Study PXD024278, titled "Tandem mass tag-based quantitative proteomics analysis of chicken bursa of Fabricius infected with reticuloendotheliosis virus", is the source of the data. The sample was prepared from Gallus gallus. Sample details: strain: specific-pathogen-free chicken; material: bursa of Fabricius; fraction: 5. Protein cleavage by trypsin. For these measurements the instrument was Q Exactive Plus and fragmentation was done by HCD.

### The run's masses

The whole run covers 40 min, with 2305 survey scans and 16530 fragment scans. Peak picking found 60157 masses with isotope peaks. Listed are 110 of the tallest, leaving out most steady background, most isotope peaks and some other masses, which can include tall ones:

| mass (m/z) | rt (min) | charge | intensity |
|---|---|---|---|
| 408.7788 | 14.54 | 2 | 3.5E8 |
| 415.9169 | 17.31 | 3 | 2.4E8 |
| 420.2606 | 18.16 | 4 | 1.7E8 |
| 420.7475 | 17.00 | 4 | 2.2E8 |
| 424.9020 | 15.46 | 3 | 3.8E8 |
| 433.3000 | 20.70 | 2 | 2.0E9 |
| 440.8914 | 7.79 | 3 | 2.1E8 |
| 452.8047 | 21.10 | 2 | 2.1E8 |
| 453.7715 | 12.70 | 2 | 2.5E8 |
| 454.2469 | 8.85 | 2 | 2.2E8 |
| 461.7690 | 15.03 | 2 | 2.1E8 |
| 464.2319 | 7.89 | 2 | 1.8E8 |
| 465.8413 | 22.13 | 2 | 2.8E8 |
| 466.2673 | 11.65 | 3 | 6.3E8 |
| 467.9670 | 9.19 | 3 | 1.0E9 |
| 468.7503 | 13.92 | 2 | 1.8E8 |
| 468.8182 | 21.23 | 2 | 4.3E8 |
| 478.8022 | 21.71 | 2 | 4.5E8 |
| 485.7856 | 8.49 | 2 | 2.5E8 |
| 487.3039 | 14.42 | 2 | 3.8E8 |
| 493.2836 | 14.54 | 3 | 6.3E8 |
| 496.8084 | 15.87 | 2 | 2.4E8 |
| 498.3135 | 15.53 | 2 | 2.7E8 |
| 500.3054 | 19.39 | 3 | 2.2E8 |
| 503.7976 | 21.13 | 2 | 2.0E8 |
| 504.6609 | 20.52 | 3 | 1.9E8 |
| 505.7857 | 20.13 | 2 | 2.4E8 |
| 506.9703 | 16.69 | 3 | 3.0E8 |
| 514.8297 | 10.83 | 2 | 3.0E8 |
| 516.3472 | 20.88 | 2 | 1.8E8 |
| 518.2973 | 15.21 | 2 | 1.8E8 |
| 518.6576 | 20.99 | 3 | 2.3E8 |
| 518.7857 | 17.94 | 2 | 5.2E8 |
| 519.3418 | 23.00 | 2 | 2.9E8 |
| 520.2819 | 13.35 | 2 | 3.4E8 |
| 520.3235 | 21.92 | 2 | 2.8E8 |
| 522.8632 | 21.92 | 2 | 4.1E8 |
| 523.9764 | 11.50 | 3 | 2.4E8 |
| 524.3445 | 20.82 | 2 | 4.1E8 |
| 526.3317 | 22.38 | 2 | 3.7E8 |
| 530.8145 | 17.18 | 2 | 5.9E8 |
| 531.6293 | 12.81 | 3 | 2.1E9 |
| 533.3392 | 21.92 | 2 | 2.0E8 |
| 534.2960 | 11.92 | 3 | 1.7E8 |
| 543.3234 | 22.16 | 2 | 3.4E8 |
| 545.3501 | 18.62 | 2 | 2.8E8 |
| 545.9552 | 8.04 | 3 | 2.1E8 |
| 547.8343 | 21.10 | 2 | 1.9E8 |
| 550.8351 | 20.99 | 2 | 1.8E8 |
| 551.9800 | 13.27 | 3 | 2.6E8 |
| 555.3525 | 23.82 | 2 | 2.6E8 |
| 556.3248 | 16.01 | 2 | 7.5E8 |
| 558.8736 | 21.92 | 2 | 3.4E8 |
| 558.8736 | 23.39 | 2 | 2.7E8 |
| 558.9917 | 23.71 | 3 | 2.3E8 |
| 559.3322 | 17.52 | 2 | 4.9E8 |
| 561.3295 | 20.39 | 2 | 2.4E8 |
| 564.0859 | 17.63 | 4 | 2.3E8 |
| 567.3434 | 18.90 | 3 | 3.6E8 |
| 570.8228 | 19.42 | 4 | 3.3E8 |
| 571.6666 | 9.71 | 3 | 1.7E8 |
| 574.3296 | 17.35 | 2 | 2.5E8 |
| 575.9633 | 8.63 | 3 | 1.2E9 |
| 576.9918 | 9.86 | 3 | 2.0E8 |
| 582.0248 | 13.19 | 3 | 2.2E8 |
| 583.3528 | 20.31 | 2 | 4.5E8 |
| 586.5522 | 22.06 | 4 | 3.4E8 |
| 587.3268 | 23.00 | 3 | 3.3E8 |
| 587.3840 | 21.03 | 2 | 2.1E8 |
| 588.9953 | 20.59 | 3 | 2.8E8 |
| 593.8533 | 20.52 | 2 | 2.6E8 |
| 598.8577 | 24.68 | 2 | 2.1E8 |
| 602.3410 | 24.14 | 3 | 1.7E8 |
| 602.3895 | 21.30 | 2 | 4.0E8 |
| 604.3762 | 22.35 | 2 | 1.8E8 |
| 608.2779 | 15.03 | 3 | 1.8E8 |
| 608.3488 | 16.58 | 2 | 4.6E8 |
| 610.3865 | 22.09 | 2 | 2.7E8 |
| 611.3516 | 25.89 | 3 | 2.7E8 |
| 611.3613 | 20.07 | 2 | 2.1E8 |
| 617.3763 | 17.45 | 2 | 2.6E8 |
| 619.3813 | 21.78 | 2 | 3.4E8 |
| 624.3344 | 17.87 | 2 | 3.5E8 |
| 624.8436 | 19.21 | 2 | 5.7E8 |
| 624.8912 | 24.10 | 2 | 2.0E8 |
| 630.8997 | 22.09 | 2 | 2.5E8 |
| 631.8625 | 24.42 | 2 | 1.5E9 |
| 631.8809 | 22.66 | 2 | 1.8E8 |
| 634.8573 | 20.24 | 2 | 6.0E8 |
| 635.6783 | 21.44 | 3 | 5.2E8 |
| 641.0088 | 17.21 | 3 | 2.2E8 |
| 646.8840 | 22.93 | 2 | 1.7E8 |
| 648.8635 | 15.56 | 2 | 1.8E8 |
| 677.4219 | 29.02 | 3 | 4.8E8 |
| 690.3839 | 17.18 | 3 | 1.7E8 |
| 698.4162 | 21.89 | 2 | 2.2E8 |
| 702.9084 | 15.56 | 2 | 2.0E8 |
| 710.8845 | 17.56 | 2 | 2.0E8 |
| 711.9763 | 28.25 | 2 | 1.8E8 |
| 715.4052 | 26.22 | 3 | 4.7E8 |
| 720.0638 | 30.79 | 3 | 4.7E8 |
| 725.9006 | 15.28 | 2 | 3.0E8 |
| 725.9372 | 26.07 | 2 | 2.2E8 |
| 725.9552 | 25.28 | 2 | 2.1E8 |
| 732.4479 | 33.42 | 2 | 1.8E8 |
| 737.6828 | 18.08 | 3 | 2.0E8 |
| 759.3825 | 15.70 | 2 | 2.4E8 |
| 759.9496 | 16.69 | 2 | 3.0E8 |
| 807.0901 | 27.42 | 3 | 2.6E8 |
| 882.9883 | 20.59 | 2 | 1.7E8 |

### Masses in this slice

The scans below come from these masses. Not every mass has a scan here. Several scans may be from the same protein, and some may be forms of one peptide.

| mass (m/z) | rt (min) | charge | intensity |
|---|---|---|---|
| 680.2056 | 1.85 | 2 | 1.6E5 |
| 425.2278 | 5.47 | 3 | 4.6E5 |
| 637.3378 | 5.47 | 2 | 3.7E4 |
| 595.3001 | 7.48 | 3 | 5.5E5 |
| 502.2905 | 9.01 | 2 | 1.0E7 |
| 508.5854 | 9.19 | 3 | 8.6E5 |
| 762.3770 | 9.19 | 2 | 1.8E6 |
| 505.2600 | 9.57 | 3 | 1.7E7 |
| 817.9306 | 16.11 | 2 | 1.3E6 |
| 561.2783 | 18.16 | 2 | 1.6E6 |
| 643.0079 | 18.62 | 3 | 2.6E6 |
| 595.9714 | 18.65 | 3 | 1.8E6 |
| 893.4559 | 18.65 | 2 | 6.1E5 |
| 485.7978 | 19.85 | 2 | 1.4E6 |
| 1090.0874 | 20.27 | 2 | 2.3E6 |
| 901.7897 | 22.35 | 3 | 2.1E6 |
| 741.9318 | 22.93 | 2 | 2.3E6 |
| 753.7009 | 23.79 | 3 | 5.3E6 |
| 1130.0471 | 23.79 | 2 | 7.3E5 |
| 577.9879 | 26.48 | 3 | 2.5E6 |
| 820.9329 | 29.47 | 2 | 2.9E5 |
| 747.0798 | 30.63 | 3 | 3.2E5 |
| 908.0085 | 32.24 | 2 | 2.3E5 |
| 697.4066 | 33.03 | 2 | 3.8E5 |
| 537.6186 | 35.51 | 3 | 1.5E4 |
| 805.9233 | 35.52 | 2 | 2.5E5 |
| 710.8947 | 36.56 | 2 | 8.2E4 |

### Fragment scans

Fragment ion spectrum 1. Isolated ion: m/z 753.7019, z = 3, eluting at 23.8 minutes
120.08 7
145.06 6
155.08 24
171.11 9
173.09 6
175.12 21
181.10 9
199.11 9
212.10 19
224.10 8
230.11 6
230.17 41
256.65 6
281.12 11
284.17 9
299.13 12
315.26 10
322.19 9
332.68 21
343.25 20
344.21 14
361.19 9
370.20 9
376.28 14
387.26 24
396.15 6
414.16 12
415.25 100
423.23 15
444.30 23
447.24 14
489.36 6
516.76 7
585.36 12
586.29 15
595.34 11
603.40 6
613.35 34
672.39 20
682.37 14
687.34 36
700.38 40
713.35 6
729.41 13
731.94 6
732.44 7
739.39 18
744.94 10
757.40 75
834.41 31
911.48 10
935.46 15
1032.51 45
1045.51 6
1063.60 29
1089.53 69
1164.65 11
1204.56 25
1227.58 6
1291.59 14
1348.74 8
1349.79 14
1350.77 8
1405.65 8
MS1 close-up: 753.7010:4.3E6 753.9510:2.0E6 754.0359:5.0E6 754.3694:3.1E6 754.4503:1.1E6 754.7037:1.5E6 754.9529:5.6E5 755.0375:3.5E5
Ion assignments:
175.12,y1
322.19,y2
423.23,y3
586.29,y4
687.34,y5
834.41,y6
935.46,y7
1032.51,y8
516.76,y8(2+)
1089.53,y9
1204.56,y10
1291.59,y11
1405.65,y13
344.21,b2
415.25,b3
613.35,b5
700.38,b6
757.40,b7
911.48,b9
1227.58,b13
595.34,b5-18
682.37,b6-18
739.39,b7-18
387.26,a3
585.36,a5
672.39,a6
729.41,a7
145.06,int. SG
155.08,int. GP
171.11,int. PT-28
181.10,int. PT-18
199.11,int. PT
212.10,int. GPG
299.13,int. SGPG
414.16,int. PGGSN[Deamidated]
120.08,immonium F
230.17,tag ion
Top candidate: [TMT6plex]-GGAPTSGPGGSN[Deamidated]GPTFTYTFR (0.99)
Protein: DnaJ heat shock protein family (Hsp40) member B1 (DNAJB1, A0A3Q2UAA1)

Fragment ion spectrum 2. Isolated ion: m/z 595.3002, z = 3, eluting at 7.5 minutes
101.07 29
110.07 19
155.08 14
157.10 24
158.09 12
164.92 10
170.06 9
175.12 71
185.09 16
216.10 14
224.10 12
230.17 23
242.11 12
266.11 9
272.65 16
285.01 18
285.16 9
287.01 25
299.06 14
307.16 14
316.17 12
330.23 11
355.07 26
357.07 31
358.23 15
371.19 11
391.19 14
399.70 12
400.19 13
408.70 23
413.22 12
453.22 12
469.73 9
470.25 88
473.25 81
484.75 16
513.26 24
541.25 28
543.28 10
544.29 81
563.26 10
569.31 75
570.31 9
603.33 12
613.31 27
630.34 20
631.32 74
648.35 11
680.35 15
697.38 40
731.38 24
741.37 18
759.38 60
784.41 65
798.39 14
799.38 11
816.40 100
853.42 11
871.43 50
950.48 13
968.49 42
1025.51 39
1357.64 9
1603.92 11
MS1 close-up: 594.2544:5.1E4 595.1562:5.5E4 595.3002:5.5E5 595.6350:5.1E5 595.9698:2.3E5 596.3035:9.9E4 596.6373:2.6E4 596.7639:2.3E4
Ion assignments: no ion series assigned
Top candidate: no peptide assigned

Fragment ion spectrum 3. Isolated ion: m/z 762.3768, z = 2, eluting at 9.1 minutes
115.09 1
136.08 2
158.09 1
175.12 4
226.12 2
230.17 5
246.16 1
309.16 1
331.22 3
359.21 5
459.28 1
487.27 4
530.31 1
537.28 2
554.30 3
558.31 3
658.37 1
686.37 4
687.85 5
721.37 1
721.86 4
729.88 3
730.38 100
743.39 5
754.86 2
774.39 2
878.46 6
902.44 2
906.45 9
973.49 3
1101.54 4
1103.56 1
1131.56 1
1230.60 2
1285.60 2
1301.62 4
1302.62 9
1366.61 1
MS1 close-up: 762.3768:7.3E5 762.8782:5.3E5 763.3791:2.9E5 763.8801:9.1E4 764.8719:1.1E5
Ion assignments:
175.12,y1
246.16,y2
359.21,b1
487.27,b2
558.31,b3
686.37,b4
743.39,b5
906.45,b6
1131.56,b8
158.09,y1-17
554.30,y5-64
774.39,y7-64
902.44,y8-64
973.49,y9-64
1101.54,y10-64
331.22,a1
459.28,a2
530.31,a3
658.37,a4
878.46,a6
730.38,p-64(2+)
136.08,immonium Y
230.17,tag ion
Top candidate: [TMT6plex]-EQAQGYPQM[Oxidation]AR (0.99)
Protein: Alpha-N-acetylgalactosaminidase (NAGA, Q90744)

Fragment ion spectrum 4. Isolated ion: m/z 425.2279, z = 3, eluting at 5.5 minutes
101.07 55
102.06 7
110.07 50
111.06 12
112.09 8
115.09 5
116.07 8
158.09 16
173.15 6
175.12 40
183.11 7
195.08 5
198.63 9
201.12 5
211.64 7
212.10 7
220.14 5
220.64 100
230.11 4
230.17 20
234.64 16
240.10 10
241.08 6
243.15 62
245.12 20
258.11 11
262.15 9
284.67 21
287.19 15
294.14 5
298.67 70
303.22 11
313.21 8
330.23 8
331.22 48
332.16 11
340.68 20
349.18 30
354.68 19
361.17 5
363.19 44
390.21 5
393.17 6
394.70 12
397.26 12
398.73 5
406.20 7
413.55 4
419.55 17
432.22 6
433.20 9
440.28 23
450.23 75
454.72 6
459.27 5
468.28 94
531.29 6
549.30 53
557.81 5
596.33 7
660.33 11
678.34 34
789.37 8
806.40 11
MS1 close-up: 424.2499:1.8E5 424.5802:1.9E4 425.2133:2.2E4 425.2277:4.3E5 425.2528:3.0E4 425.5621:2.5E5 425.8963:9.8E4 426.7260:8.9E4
Ion assignments:
175.12,y1
262.15,y2
349.18,y3
450.23,y4
549.30,y5
678.34,y6
806.40,y7
331.22,b1
468.28,b2
234.64,b2(2+)
596.33,b3
298.67,b3(2+)
363.19,b4(2+)
158.09,y1-17
245.12,y2-17
332.16,y3-17
432.22,y4-18
433.20,y4-17
531.29,y5-18
660.33,y6-18
789.37,y7-17
394.70,y7-18(2+)
354.68,b4-17(2+)
303.22,a1
440.28,a2
419.55,p-17(3+)
183.11,int. VT-18
201.12,int. VT
230.11,int. QE-28
240.10,int. QE-18
258.11,int. QE
101.07,immonium Q
102.06,immonium E
110.07,immonium H
112.09,immonium R-17
230.17,tag ion
Top candidate: [TMT6plex]-THQEVTSSR (0.99)
Protein: WASH complex subunit 5 (WASHC5, A0A8V0XZF8)

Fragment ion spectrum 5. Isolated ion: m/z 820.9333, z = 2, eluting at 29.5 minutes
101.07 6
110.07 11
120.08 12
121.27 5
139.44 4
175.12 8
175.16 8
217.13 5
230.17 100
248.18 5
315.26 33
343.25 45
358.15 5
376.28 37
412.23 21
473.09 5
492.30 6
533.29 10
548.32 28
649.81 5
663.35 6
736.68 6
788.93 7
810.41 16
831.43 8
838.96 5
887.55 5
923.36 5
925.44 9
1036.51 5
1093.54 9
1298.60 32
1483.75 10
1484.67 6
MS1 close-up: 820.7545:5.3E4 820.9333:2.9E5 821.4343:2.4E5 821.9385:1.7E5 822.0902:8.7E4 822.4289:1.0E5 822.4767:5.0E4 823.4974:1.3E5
Ion assignments:
376.28,y1
548.32,y3
663.35,y4
810.41,y5
925.44,y6
1298.60,y9
649.81,y9(2+)
343.25,b1
1093.54,b7
315.26,a1
120.08,immonium F
230.17,tag ion
Top candidate: [TMT6plex]-LPFEDFDGDK[TMT6plex] (0.99)
Protein: Acyloxyacyl hydrolase (AOAH, A0A8V0Z4K6)

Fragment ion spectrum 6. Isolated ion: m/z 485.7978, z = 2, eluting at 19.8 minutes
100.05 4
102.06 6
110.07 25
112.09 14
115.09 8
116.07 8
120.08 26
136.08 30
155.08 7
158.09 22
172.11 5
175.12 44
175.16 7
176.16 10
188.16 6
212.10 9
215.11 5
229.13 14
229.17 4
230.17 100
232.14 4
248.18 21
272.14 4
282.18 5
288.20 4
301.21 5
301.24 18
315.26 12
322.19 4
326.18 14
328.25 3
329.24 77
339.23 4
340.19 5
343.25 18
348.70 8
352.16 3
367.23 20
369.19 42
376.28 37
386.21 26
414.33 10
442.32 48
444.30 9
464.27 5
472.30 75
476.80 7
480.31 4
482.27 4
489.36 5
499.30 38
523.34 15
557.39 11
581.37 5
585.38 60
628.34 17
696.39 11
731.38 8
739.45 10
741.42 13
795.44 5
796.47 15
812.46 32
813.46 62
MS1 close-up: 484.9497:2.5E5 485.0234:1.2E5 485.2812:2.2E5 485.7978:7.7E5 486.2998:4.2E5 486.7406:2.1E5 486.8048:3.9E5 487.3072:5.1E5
Ion assignments:
175.12,y1
232.14,y2
386.21,y4
499.30,y5
628.34,y6
343.25,b1
472.30,b2
585.38,b3
739.45,b5
796.47,b6
158.09,y1-17
215.11,y2-17
272.14,y3-17
369.19,y4-17
482.27,y5-17
315.26,a1
444.30,a2
557.39,a3
476.80,p-18(2+)
212.10,int. PGG
102.06,immonium E
112.09,immonium R-17
230.17,tag ion
Top candidate: [TMT6plex]-LELPGGR (0.98)
Protein: IKAROS family zinc finger 4 (IKZF4, A0A8V1A493)

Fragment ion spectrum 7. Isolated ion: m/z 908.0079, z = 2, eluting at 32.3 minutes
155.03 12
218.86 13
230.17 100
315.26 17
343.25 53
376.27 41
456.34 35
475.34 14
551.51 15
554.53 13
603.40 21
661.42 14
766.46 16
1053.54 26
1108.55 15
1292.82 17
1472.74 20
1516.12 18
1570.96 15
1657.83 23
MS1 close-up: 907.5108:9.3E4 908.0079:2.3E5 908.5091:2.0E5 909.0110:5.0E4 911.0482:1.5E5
Ion assignments:
376.27,y1
475.34,y2
661.42,y3
1472.74,y10
343.25,b1
456.34,b2
603.40,b3
766.46,b4
1053.54,b7
315.26,a1
230.17,tag ion
Top candidate: [TMT6plex]-IIFYGDDTWVK[TMT6plex] (0.99)
Protein: Phosphatidylinositol glycan anchor biosynthesis class G (EMM blood group) (PIGG, A0A8V0YM70)

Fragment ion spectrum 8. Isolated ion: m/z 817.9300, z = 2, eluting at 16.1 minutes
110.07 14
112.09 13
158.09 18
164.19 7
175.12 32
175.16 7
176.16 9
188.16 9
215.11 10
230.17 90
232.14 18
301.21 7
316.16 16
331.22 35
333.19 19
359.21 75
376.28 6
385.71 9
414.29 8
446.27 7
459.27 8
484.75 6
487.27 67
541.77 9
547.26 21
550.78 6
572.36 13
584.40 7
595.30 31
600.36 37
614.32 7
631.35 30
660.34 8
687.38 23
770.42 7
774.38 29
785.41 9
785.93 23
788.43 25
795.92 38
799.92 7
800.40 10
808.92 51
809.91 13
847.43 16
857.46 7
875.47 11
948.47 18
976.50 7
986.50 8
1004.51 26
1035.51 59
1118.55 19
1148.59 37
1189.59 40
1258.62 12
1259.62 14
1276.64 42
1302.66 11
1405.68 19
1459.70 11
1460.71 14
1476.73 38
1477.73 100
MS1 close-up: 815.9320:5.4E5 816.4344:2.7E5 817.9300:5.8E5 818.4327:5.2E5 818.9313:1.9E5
Ion assignments:
175.12,y1
232.14,y2
333.19,y3
446.27,y4
631.35,y6
847.43,y8
948.47,y9
1035.51,y10
1148.59,y11
1276.64,y12
359.21,b1
487.27,b2
600.36,b3
687.38,b4
788.43,b5
875.47,b6
1004.51,b7
1118.55,b8
1189.59,b9
1302.66,b10
158.09,y1-17
215.11,y2-17
316.16,y3-17
614.32,y6-17
1258.62,y12-18
1259.62,y12-17
770.42,b5-18
857.46,b6-18
986.50,b7-18
331.22,a1
459.27,a2
572.36,a3
808.92,p-18(2+)
112.09,immonium R-17
230.17,tag ion
Top candidate: [TMT6plex]-EQLSTSENALTGR (0.99)
Protein: Aryl hydrocarbon receptor nuclear translocator (ARNT, A0A8V1AHN8)

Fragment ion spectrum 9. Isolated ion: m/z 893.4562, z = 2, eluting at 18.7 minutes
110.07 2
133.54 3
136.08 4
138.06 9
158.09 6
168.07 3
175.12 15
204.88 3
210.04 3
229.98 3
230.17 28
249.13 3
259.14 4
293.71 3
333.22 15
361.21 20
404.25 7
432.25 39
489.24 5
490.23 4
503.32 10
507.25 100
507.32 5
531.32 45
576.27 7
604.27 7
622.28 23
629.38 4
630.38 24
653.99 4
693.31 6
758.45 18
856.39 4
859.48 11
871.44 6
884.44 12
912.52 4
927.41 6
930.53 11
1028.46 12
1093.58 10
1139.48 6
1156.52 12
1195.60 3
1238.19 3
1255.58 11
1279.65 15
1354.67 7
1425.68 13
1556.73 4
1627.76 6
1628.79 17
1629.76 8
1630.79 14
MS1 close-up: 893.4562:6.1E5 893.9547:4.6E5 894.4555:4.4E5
Ion assignments:
175.12,y1
507.25,y5
622.28,y6
693.31,y7
856.39,y8
927.41,y9
1028.46,y10
1156.52,y11
1255.58,y12
1354.67,y13
1425.68,y14
361.21,b1
432.25,b2
531.32,b3
630.38,b4
758.45,b5
859.48,b6
930.53,b7
1093.58,b8
1279.65,b10
158.09,y1-17
259.14,y2-17
489.24,y5-18
490.23,y5-17
604.27,y6-18
1139.48,y11-17
912.52,b7-18
333.22,a1
404.25,a2
503.32,a3
884.44,p-18(2+)
136.08,immonium Y
230.17,tag ion
Top candidate: [TMT6plex]-MAVVQTAYAN[Deamidated]GSSTR (0.99)
Protein: Phosphoacetylglucosamine mutase (PGM3, A0A8V0X823)

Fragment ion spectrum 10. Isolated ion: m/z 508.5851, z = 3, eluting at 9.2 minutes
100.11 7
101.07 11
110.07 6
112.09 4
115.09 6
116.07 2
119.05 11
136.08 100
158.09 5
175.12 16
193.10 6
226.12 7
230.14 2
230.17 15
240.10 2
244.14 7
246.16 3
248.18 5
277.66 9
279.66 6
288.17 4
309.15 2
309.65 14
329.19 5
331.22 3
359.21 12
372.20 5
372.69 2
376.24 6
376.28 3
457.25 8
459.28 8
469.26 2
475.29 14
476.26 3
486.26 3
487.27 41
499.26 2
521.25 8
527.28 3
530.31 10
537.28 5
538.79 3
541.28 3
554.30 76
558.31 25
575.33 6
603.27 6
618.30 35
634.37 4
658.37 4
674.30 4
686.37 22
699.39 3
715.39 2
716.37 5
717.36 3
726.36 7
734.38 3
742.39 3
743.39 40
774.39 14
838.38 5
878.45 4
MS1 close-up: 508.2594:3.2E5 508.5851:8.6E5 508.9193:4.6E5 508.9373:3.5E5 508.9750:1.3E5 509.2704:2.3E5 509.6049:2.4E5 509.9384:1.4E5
Same neutral mass as scan 3, in a different charge state and at about the same time. Shared peaks include scan 3's b1, b2, b3, b4, b5, y1 and y2.
Ion assignments:
175.12,y1
246.16,y2
521.25,y4
618.30,y5
309.65,y5(2+)
359.21,b1
487.27,b2
558.31,b3
686.37,b4
743.39,b5
158.09,y1-17
329.19,y3-64
457.25,y4-64
554.30,y5-64
277.66,y5-64(2+)
717.36,y6-64
774.39,y7-64
469.26,b2-18
541.28,b3-17
726.36,b5-17
331.22,a1
459.28,a2
530.31,a3
715.39,a5
226.12,int. PQ
101.07,immonium Q
112.09,immonium R-17
136.08,immonium Y
230.17,tag ion
Top candidate: [TMT6plex]-EQAQGYPQM[Oxidation]AR (0.99)
Protein: Alpha-N-acetylgalactosaminidase (NAGA, Q90744)

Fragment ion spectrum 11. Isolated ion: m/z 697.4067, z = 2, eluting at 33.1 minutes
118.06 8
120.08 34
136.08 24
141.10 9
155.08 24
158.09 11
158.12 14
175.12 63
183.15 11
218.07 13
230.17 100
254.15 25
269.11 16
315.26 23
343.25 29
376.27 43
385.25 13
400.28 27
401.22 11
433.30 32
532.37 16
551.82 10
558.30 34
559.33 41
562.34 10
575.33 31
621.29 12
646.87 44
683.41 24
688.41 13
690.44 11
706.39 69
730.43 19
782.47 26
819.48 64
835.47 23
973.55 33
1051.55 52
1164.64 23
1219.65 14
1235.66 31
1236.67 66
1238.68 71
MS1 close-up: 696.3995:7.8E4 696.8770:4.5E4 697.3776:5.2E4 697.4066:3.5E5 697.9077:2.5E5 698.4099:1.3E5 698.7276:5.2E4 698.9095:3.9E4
Ion assignments:
175.12,y1
575.33,y5
688.41,y6
835.47,y7
1051.55,y9
343.25,b1
559.33,b3
706.39,b4
819.48,b5
973.55,b7
158.09,y1-17
558.30,y5-17
315.26,a1
155.08,int. PG
254.15,int. PGV
120.08,immonium F
230.17,tag ion
Top candidate: [TMT6plex]-LSEFIPGVFR (0.99)
Protein: WASH complex subunit 5 (WASHC5, A0A8V0XZF8)

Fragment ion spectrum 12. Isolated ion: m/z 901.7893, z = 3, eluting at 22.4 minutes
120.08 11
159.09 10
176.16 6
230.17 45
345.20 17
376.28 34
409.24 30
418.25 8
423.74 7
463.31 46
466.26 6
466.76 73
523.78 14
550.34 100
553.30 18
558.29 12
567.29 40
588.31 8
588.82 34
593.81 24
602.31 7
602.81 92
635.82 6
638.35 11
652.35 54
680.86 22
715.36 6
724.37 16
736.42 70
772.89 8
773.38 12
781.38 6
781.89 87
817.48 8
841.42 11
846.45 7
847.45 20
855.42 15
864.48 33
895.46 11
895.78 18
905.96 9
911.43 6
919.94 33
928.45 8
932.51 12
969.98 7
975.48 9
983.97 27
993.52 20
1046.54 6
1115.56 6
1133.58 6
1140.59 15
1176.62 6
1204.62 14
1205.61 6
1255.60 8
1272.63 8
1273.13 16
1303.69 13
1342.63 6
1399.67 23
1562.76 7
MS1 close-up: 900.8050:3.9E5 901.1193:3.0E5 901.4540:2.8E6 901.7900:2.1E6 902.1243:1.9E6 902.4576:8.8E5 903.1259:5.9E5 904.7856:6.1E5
Ion assignments:
376.28,y1
463.31,y2
550.34,y3
736.42,y4
864.48,y5
993.52,y6
1140.59,y7
1255.60,y8
1342.63,y9
1399.67,y10
345.20,b1
817.48,b3
409.24,b3(2+)
932.51,b4
466.76,b4(2+)
523.78,b5(2+)
1133.58,b6
567.29,b6(2+)
1204.62,b7
602.81,b7(2+)
1303.69,b8
652.35,b8(2+)
680.86,b9(2+)
724.37,b10(2+)
1562.76,b11
781.89,b11(2+)
855.42,b12(2+)
919.94,b13(2+)
983.97,b14(2+)
847.45,y5-17
423.74,y5-18(2+)
1115.56,b6-18
558.29,b6-18(2+)
593.81,b7-18(2+)
715.36,b10-18(2+)
772.89,b11-18(2+)
773.38,b11-17(2+)
911.43,b13-17(2+)
1176.62,a7
895.78,p-17(3+)
120.08,immonium F
159.09,immonium W
230.17,tag ion
Top candidate: [TMT6plex]-DK[TMT6plex]DDNSAVGSDFEQWSSK[TMT6plex] as its M+1 isotope (0.99)
Protein: VPS35 endosomal protein-sorting factor-like (C16orf62, A0A8V0YX79)

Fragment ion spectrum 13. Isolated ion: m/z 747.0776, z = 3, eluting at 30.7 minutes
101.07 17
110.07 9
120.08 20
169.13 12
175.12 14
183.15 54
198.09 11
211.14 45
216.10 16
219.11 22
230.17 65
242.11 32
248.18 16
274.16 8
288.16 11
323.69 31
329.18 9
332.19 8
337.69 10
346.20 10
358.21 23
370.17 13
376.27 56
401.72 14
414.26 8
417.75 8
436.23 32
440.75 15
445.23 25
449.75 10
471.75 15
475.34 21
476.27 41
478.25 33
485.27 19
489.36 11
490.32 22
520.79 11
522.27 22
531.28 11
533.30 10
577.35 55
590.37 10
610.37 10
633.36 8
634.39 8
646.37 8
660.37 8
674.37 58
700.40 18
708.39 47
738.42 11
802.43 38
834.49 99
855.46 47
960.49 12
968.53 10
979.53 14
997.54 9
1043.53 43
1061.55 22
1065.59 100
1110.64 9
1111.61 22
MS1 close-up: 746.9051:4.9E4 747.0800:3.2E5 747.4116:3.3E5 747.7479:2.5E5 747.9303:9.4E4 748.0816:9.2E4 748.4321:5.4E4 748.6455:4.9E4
Ion assignments:
376.27,y1
490.32,y2
577.35,y3
708.39,y4
855.46,y5
968.53,y6
1065.59,y7
533.30,y7(2+)
478.25,b2
674.37,b4
802.43,b5
960.49,b7
1061.55,b8
414.26,b2-64
610.37,b4-64
1043.53,b8-18
183.15,int. IP-28
198.09,int. QS-18
211.14,int. IP
216.10,int. QS
358.21,int. PLF
101.07,immonium Q
120.08,immonium F
230.17,tag ion
Top candidate: [TMT6plex]-M[Oxidation]TPVQSATIPLFMSNK[TMT6plex] (0.99)
Protein: ATP-dependent RNA helicase DDX55 (DDX55, Q5ZLN8)

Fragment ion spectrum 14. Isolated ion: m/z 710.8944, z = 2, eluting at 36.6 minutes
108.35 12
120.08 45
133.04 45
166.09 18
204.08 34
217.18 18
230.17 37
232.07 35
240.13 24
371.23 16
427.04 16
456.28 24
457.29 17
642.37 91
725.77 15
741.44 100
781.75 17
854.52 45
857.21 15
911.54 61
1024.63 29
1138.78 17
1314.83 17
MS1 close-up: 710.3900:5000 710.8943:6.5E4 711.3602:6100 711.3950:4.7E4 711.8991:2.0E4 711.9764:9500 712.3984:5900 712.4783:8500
Ion assignments: no ion series assigned
Top candidate: unassigned

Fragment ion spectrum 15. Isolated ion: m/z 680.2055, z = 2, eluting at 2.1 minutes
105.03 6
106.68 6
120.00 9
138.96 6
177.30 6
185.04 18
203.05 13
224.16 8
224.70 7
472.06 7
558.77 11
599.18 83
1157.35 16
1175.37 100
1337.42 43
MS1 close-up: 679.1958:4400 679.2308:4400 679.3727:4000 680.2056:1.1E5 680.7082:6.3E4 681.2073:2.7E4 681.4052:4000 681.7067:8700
Ion assignments: no ion series assigned
Top candidate: no peptide assigned

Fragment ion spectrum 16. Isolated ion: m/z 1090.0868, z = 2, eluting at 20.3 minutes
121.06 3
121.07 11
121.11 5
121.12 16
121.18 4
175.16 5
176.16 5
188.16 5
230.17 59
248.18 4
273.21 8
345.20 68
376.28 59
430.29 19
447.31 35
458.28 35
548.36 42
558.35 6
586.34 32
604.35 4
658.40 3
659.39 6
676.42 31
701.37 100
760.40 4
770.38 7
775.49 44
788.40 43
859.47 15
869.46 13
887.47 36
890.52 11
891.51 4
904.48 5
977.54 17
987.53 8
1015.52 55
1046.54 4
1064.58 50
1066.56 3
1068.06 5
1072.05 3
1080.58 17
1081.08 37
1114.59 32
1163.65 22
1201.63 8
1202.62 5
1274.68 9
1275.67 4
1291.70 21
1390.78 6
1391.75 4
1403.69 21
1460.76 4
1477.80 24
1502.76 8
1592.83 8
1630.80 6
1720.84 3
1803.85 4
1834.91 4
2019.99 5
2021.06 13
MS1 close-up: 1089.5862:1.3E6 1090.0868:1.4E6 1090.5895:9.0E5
Ion assignments: no ion series assigned
Top candidate: unidentified

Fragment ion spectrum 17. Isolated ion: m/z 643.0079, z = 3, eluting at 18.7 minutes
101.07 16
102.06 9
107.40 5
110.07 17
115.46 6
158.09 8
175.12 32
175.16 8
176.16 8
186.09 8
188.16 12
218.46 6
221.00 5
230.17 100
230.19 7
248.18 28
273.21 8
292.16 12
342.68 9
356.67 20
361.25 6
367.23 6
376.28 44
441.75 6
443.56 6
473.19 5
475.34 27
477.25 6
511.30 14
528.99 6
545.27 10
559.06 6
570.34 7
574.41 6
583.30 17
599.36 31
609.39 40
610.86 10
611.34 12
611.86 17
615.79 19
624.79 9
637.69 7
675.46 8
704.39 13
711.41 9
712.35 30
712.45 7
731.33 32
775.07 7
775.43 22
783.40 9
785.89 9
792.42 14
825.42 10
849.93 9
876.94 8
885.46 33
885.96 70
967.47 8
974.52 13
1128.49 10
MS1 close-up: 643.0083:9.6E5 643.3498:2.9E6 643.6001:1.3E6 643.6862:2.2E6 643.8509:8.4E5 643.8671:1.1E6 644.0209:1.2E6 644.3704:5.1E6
Ion assignments:
175.12,y1
704.39,y6
775.43,y7
974.52,y9
367.23,b1
583.30,b3
292.16,b3(2+)
712.35,b4
356.67,b4(2+)
825.42,b5
477.25,b6(2+)
876.94,b14(2+)
158.09,y1-17
101.07,immonium Q
102.06,immonium E
110.07,immonium H
230.17,tag ion
Top candidate: [TMT6plex]-HTDELQAQAQ[Deamidated]SSLLR (0.90)
Protein: Gamma-interferon-inducible lysosomal thiol reductase (IFI30, A0A8V1AG08)

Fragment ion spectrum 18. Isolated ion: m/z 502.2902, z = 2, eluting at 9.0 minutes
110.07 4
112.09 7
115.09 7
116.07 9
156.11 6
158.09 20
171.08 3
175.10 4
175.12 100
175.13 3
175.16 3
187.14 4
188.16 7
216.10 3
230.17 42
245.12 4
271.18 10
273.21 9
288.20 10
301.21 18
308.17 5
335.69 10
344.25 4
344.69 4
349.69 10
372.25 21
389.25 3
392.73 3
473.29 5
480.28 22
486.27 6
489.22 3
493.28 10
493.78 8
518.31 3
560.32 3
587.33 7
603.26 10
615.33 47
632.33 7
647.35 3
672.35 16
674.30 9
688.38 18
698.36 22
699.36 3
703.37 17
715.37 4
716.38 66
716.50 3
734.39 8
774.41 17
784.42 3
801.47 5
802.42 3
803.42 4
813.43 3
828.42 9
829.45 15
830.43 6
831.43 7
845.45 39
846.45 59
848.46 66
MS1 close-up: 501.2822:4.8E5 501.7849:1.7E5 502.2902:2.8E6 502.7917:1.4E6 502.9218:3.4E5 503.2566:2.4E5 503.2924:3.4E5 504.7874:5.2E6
Ion assignments:
175.12,y1
288.20,y2
389.25,y3
632.33,y5
703.37,y6
301.21,b1
372.25,b2
615.33,b4
716.38,b5
158.09,y1-17
271.18,y2-17
486.27,y4-17
698.36,b5-18
699.36,b5-17
273.21,a1
344.25,a2
473.29,a3
587.33,a4
688.38,a5
493.28,p-18(2+)
493.78,p-17(2+)
216.10,int. NT
112.09,immonium R-17
230.17,tag ion
Top candidate: [TMT6plex]-AAENTIR (0.95)
Protein: Phosphoacetylglucosamine mutase (PGM3, A0A8V0X823)
Probably co-isolated: [TMT6plex]-QTTSSVAGGPC[Carbamidomethyl]GR (3+), giving b3 560.32, y6 603.26, b4 647.35, y7 674.30, b5 734.39

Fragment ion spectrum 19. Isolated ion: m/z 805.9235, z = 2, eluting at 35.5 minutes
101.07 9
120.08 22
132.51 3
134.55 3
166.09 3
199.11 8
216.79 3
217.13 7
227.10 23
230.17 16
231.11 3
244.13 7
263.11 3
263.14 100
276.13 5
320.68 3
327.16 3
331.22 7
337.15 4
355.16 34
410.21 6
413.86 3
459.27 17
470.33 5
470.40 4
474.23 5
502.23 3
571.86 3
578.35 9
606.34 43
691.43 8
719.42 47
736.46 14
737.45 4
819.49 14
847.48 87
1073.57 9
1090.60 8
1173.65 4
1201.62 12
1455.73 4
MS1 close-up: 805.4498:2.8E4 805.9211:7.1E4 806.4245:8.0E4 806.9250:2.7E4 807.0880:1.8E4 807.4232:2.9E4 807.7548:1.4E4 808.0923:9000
Ion assignments:
166.09,y1
263.14,y2
410.21,y3
331.22,b1
459.27,b2
606.34,b3
719.42,b4
847.48,b5
1073.57,b7
578.35,a3
691.43,a4
819.49,a5
199.11,int. PE-28
227.10,int. PE
276.13,int. QF
337.15,int. QPE-18
355.16,int. QPE
502.23,int. PEQF
101.07,immonium Q
120.08,immonium F
230.17,tag ion
Top candidate: [TMT6plex]-TQFLQPEQFPF (0.99)
Protein: DNA-directed RNA polymerase subunit (POLR1A, A0A8V0ZAD3)

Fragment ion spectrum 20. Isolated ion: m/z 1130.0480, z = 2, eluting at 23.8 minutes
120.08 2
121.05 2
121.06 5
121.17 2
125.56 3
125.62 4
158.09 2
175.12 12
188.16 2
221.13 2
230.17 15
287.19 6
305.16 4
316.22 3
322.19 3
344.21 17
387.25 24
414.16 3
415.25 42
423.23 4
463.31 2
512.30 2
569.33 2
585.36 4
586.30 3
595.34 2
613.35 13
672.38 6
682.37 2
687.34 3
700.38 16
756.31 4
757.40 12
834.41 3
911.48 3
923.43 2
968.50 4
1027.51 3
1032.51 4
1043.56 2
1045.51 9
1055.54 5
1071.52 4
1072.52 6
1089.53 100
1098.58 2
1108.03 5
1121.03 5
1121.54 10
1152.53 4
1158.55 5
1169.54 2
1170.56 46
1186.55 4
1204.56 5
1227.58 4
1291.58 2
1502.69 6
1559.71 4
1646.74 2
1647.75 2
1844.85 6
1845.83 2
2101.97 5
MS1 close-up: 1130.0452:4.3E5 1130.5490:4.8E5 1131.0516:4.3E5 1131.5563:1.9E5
The same neutral mass as scan 1, at another charge and at about the same time. The peaks in common include scan 1's y2, y3, y4, y5, y6, y8, y9 and y10.
Ion assignments:
175.12,y1
322.19,y2
423.23,y3
586.30,y4
687.34,y5
834.41,y6
1032.51,y8
1089.53,y9
1204.56,y10
1502.69,y14
1559.71,y15
1646.74,y16
1844.85,y18
287.19,b1
344.21,b2
415.25,b3
512.30,b4
613.35,b5
700.38,b6
757.40,b7
911.48,b9
968.50,b10
1055.54,b11
1170.56,b12
1227.58,b13
158.09,y1-17
305.16,y2-17
1071.52,y9-18
1186.55,y10-18
595.34,b5-18
682.37,b6-18
316.22,a2
387.25,a3
585.36,a5
672.38,a6
1121.54,p-17(2+)
414.16,int. PGGSN[Deamidated]
120.08,immonium F
230.17,tag ion
1647.75,y16 iso1
Top candidate: [TMT6plex]-GGAPTSGPGGSN[Deamidated]GPTFTYTFR (0.99)
Protein: DnaJ heat shock protein family (Hsp40) member B1 (DNAJB1, A0A3Q2UAA1)

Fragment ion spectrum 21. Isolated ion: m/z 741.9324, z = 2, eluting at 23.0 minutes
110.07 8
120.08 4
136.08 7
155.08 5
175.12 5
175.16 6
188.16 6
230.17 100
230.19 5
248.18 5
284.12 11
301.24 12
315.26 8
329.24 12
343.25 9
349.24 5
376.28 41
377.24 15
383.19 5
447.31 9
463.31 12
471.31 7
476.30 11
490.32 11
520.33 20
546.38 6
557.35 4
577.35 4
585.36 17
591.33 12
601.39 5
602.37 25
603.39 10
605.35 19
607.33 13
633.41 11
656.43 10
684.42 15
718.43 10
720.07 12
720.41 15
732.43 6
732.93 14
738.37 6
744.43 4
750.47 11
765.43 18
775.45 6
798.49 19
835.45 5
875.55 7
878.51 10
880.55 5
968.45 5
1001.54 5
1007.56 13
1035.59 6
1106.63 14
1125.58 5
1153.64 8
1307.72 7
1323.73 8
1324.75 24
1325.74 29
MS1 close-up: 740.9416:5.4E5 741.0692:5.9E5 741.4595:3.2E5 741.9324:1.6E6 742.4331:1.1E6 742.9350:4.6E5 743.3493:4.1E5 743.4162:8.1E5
Ion assignments:
376.28,y1
463.31,y2
765.43,y6
878.51,y7
1007.56,y8
1106.63,y9
377.24,b1
476.30,b2
605.35,b3
718.43,b4
349.24,a1
577.35,a3
732.93,p-18(2+)
120.08,immonium F
230.17,tag ion
Top candidate: [TMT6plex]-FVEIGSGTSK[TMT6plex] (0.99)
Protein: RISC-loading complex subunit TARBP2 (TARBP2, A0A8V1A0R4)
Probably co-isolated: [TMT6plex]-LQNVPVPEK[TMT6plex] (2+), giving b2 471.31, b3 585.36, y3 602.37, b4 684.42, y5 798.49, b6 880.55

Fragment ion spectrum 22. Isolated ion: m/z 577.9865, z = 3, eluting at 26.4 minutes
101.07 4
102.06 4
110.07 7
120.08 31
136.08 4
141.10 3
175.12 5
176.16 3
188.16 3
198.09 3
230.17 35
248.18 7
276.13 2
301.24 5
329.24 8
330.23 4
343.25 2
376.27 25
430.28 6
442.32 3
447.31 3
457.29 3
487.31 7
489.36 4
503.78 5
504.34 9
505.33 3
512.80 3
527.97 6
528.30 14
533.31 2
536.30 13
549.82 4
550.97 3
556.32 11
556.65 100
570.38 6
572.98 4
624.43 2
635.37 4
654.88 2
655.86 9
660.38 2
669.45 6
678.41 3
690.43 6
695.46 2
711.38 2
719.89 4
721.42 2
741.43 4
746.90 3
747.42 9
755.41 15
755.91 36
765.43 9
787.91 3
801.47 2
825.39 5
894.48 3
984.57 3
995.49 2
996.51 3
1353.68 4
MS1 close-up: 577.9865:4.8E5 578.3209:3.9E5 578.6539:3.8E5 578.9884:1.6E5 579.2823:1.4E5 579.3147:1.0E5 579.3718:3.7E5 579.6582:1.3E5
Ion assignments: no ion series assigned
Top candidate: unidentified

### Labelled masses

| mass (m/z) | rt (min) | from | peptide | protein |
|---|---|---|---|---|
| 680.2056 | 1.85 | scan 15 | unlabelled | - |
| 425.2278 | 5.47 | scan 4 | [TMT6plex]-THQEVTSSR | WASHC5 |
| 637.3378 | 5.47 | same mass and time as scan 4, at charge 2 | [TMT6plex]-THQEVTSSR | WASHC5 |
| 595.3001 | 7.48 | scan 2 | unlabelled | - |
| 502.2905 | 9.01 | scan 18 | [TMT6plex]-AAENTIR | PGM3 |
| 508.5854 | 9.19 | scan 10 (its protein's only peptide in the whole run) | [TMT6plex]-EQAQGYPQM[Oxidation]AR | NAGA (rests on one peptide) |
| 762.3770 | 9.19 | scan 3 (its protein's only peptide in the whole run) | [TMT6plex]-EQAQGYPQM[Oxidation]AR | NAGA (rests on one peptide) |
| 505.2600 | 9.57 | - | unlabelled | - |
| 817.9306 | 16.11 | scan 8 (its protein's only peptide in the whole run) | [TMT6plex]-EQLSTSENALTGR | ARNT (rests on one peptide) |
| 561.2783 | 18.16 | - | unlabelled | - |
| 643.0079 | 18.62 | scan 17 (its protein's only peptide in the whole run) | [TMT6plex]-HTDELQAQAQ[Deamidated]SSLLR | IFI30 (rests on one peptide) |
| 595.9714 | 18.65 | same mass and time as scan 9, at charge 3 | [TMT6plex]-MAVVQTAYAN[Deamidated]GSSTR | PGM3 |
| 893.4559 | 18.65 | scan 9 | [TMT6plex]-MAVVQTAYAN[Deamidated]GSSTR | PGM3 |
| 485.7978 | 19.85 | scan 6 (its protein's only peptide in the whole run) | [TMT6plex]-LELPGGR | IKZF4 (rests on one peptide) |
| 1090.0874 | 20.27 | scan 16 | unlabelled | - |
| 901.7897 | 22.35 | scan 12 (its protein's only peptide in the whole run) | [TMT6plex]-DK[TMT6plex]DDNSAVGSDFEQWSSK[TMT6plex] as its M+1 isotope | C16orf62 (rests on one peptide) |
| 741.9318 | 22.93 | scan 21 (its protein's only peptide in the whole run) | [TMT6plex]-FVEIGSGTSK[TMT6plex] | TARBP2 (rests on one peptide) |
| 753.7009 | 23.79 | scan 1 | [TMT6plex]-GGAPTSGPGGSN[Deamidated]GPTFTYTFR | DNAJB1 |
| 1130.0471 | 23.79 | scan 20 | [TMT6plex]-GGAPTSGPGGSN[Deamidated]GPTFTYTFR | DNAJB1 |
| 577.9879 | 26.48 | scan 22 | unlabelled | - |
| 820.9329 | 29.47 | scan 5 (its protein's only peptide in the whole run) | [TMT6plex]-LPFEDFDGDK[TMT6plex] | AOAH (rests on one peptide) |
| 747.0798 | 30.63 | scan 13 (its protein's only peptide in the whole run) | [TMT6plex]-M[Oxidation]TPVQSATIPLFMSNK[TMT6plex] | DDX55 (rests on one peptide) |
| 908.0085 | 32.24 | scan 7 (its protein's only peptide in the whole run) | [TMT6plex]-IIFYGDDTWVK[TMT6plex] | PIGG (rests on one peptide) |
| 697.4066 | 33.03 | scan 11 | [TMT6plex]-LSEFIPGVFR | WASHC5 |
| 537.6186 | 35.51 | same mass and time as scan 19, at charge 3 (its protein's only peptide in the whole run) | [TMT6plex]-TQFLQPEQFPF | POLR1A (rests on one peptide) |
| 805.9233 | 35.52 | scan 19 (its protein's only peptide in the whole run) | [TMT6plex]-TQFLQPEQFPF | POLR1A (rests on one peptide) |
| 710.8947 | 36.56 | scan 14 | unlabelled | - |

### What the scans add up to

- Scans 4 and 11: 2 peptides of WASH complex subunit 5 (WASHC5, A0A8V0XZF8). These scans cover residues 32-41 and 851-859 of its 1159 residues.
- Scans 9 and 18: 2 peptides of Phosphoacetylglucosamine mutase (PGM3, A0A8V0X823). These scans cover residues 352-366 and 412-418 of its 572 residues.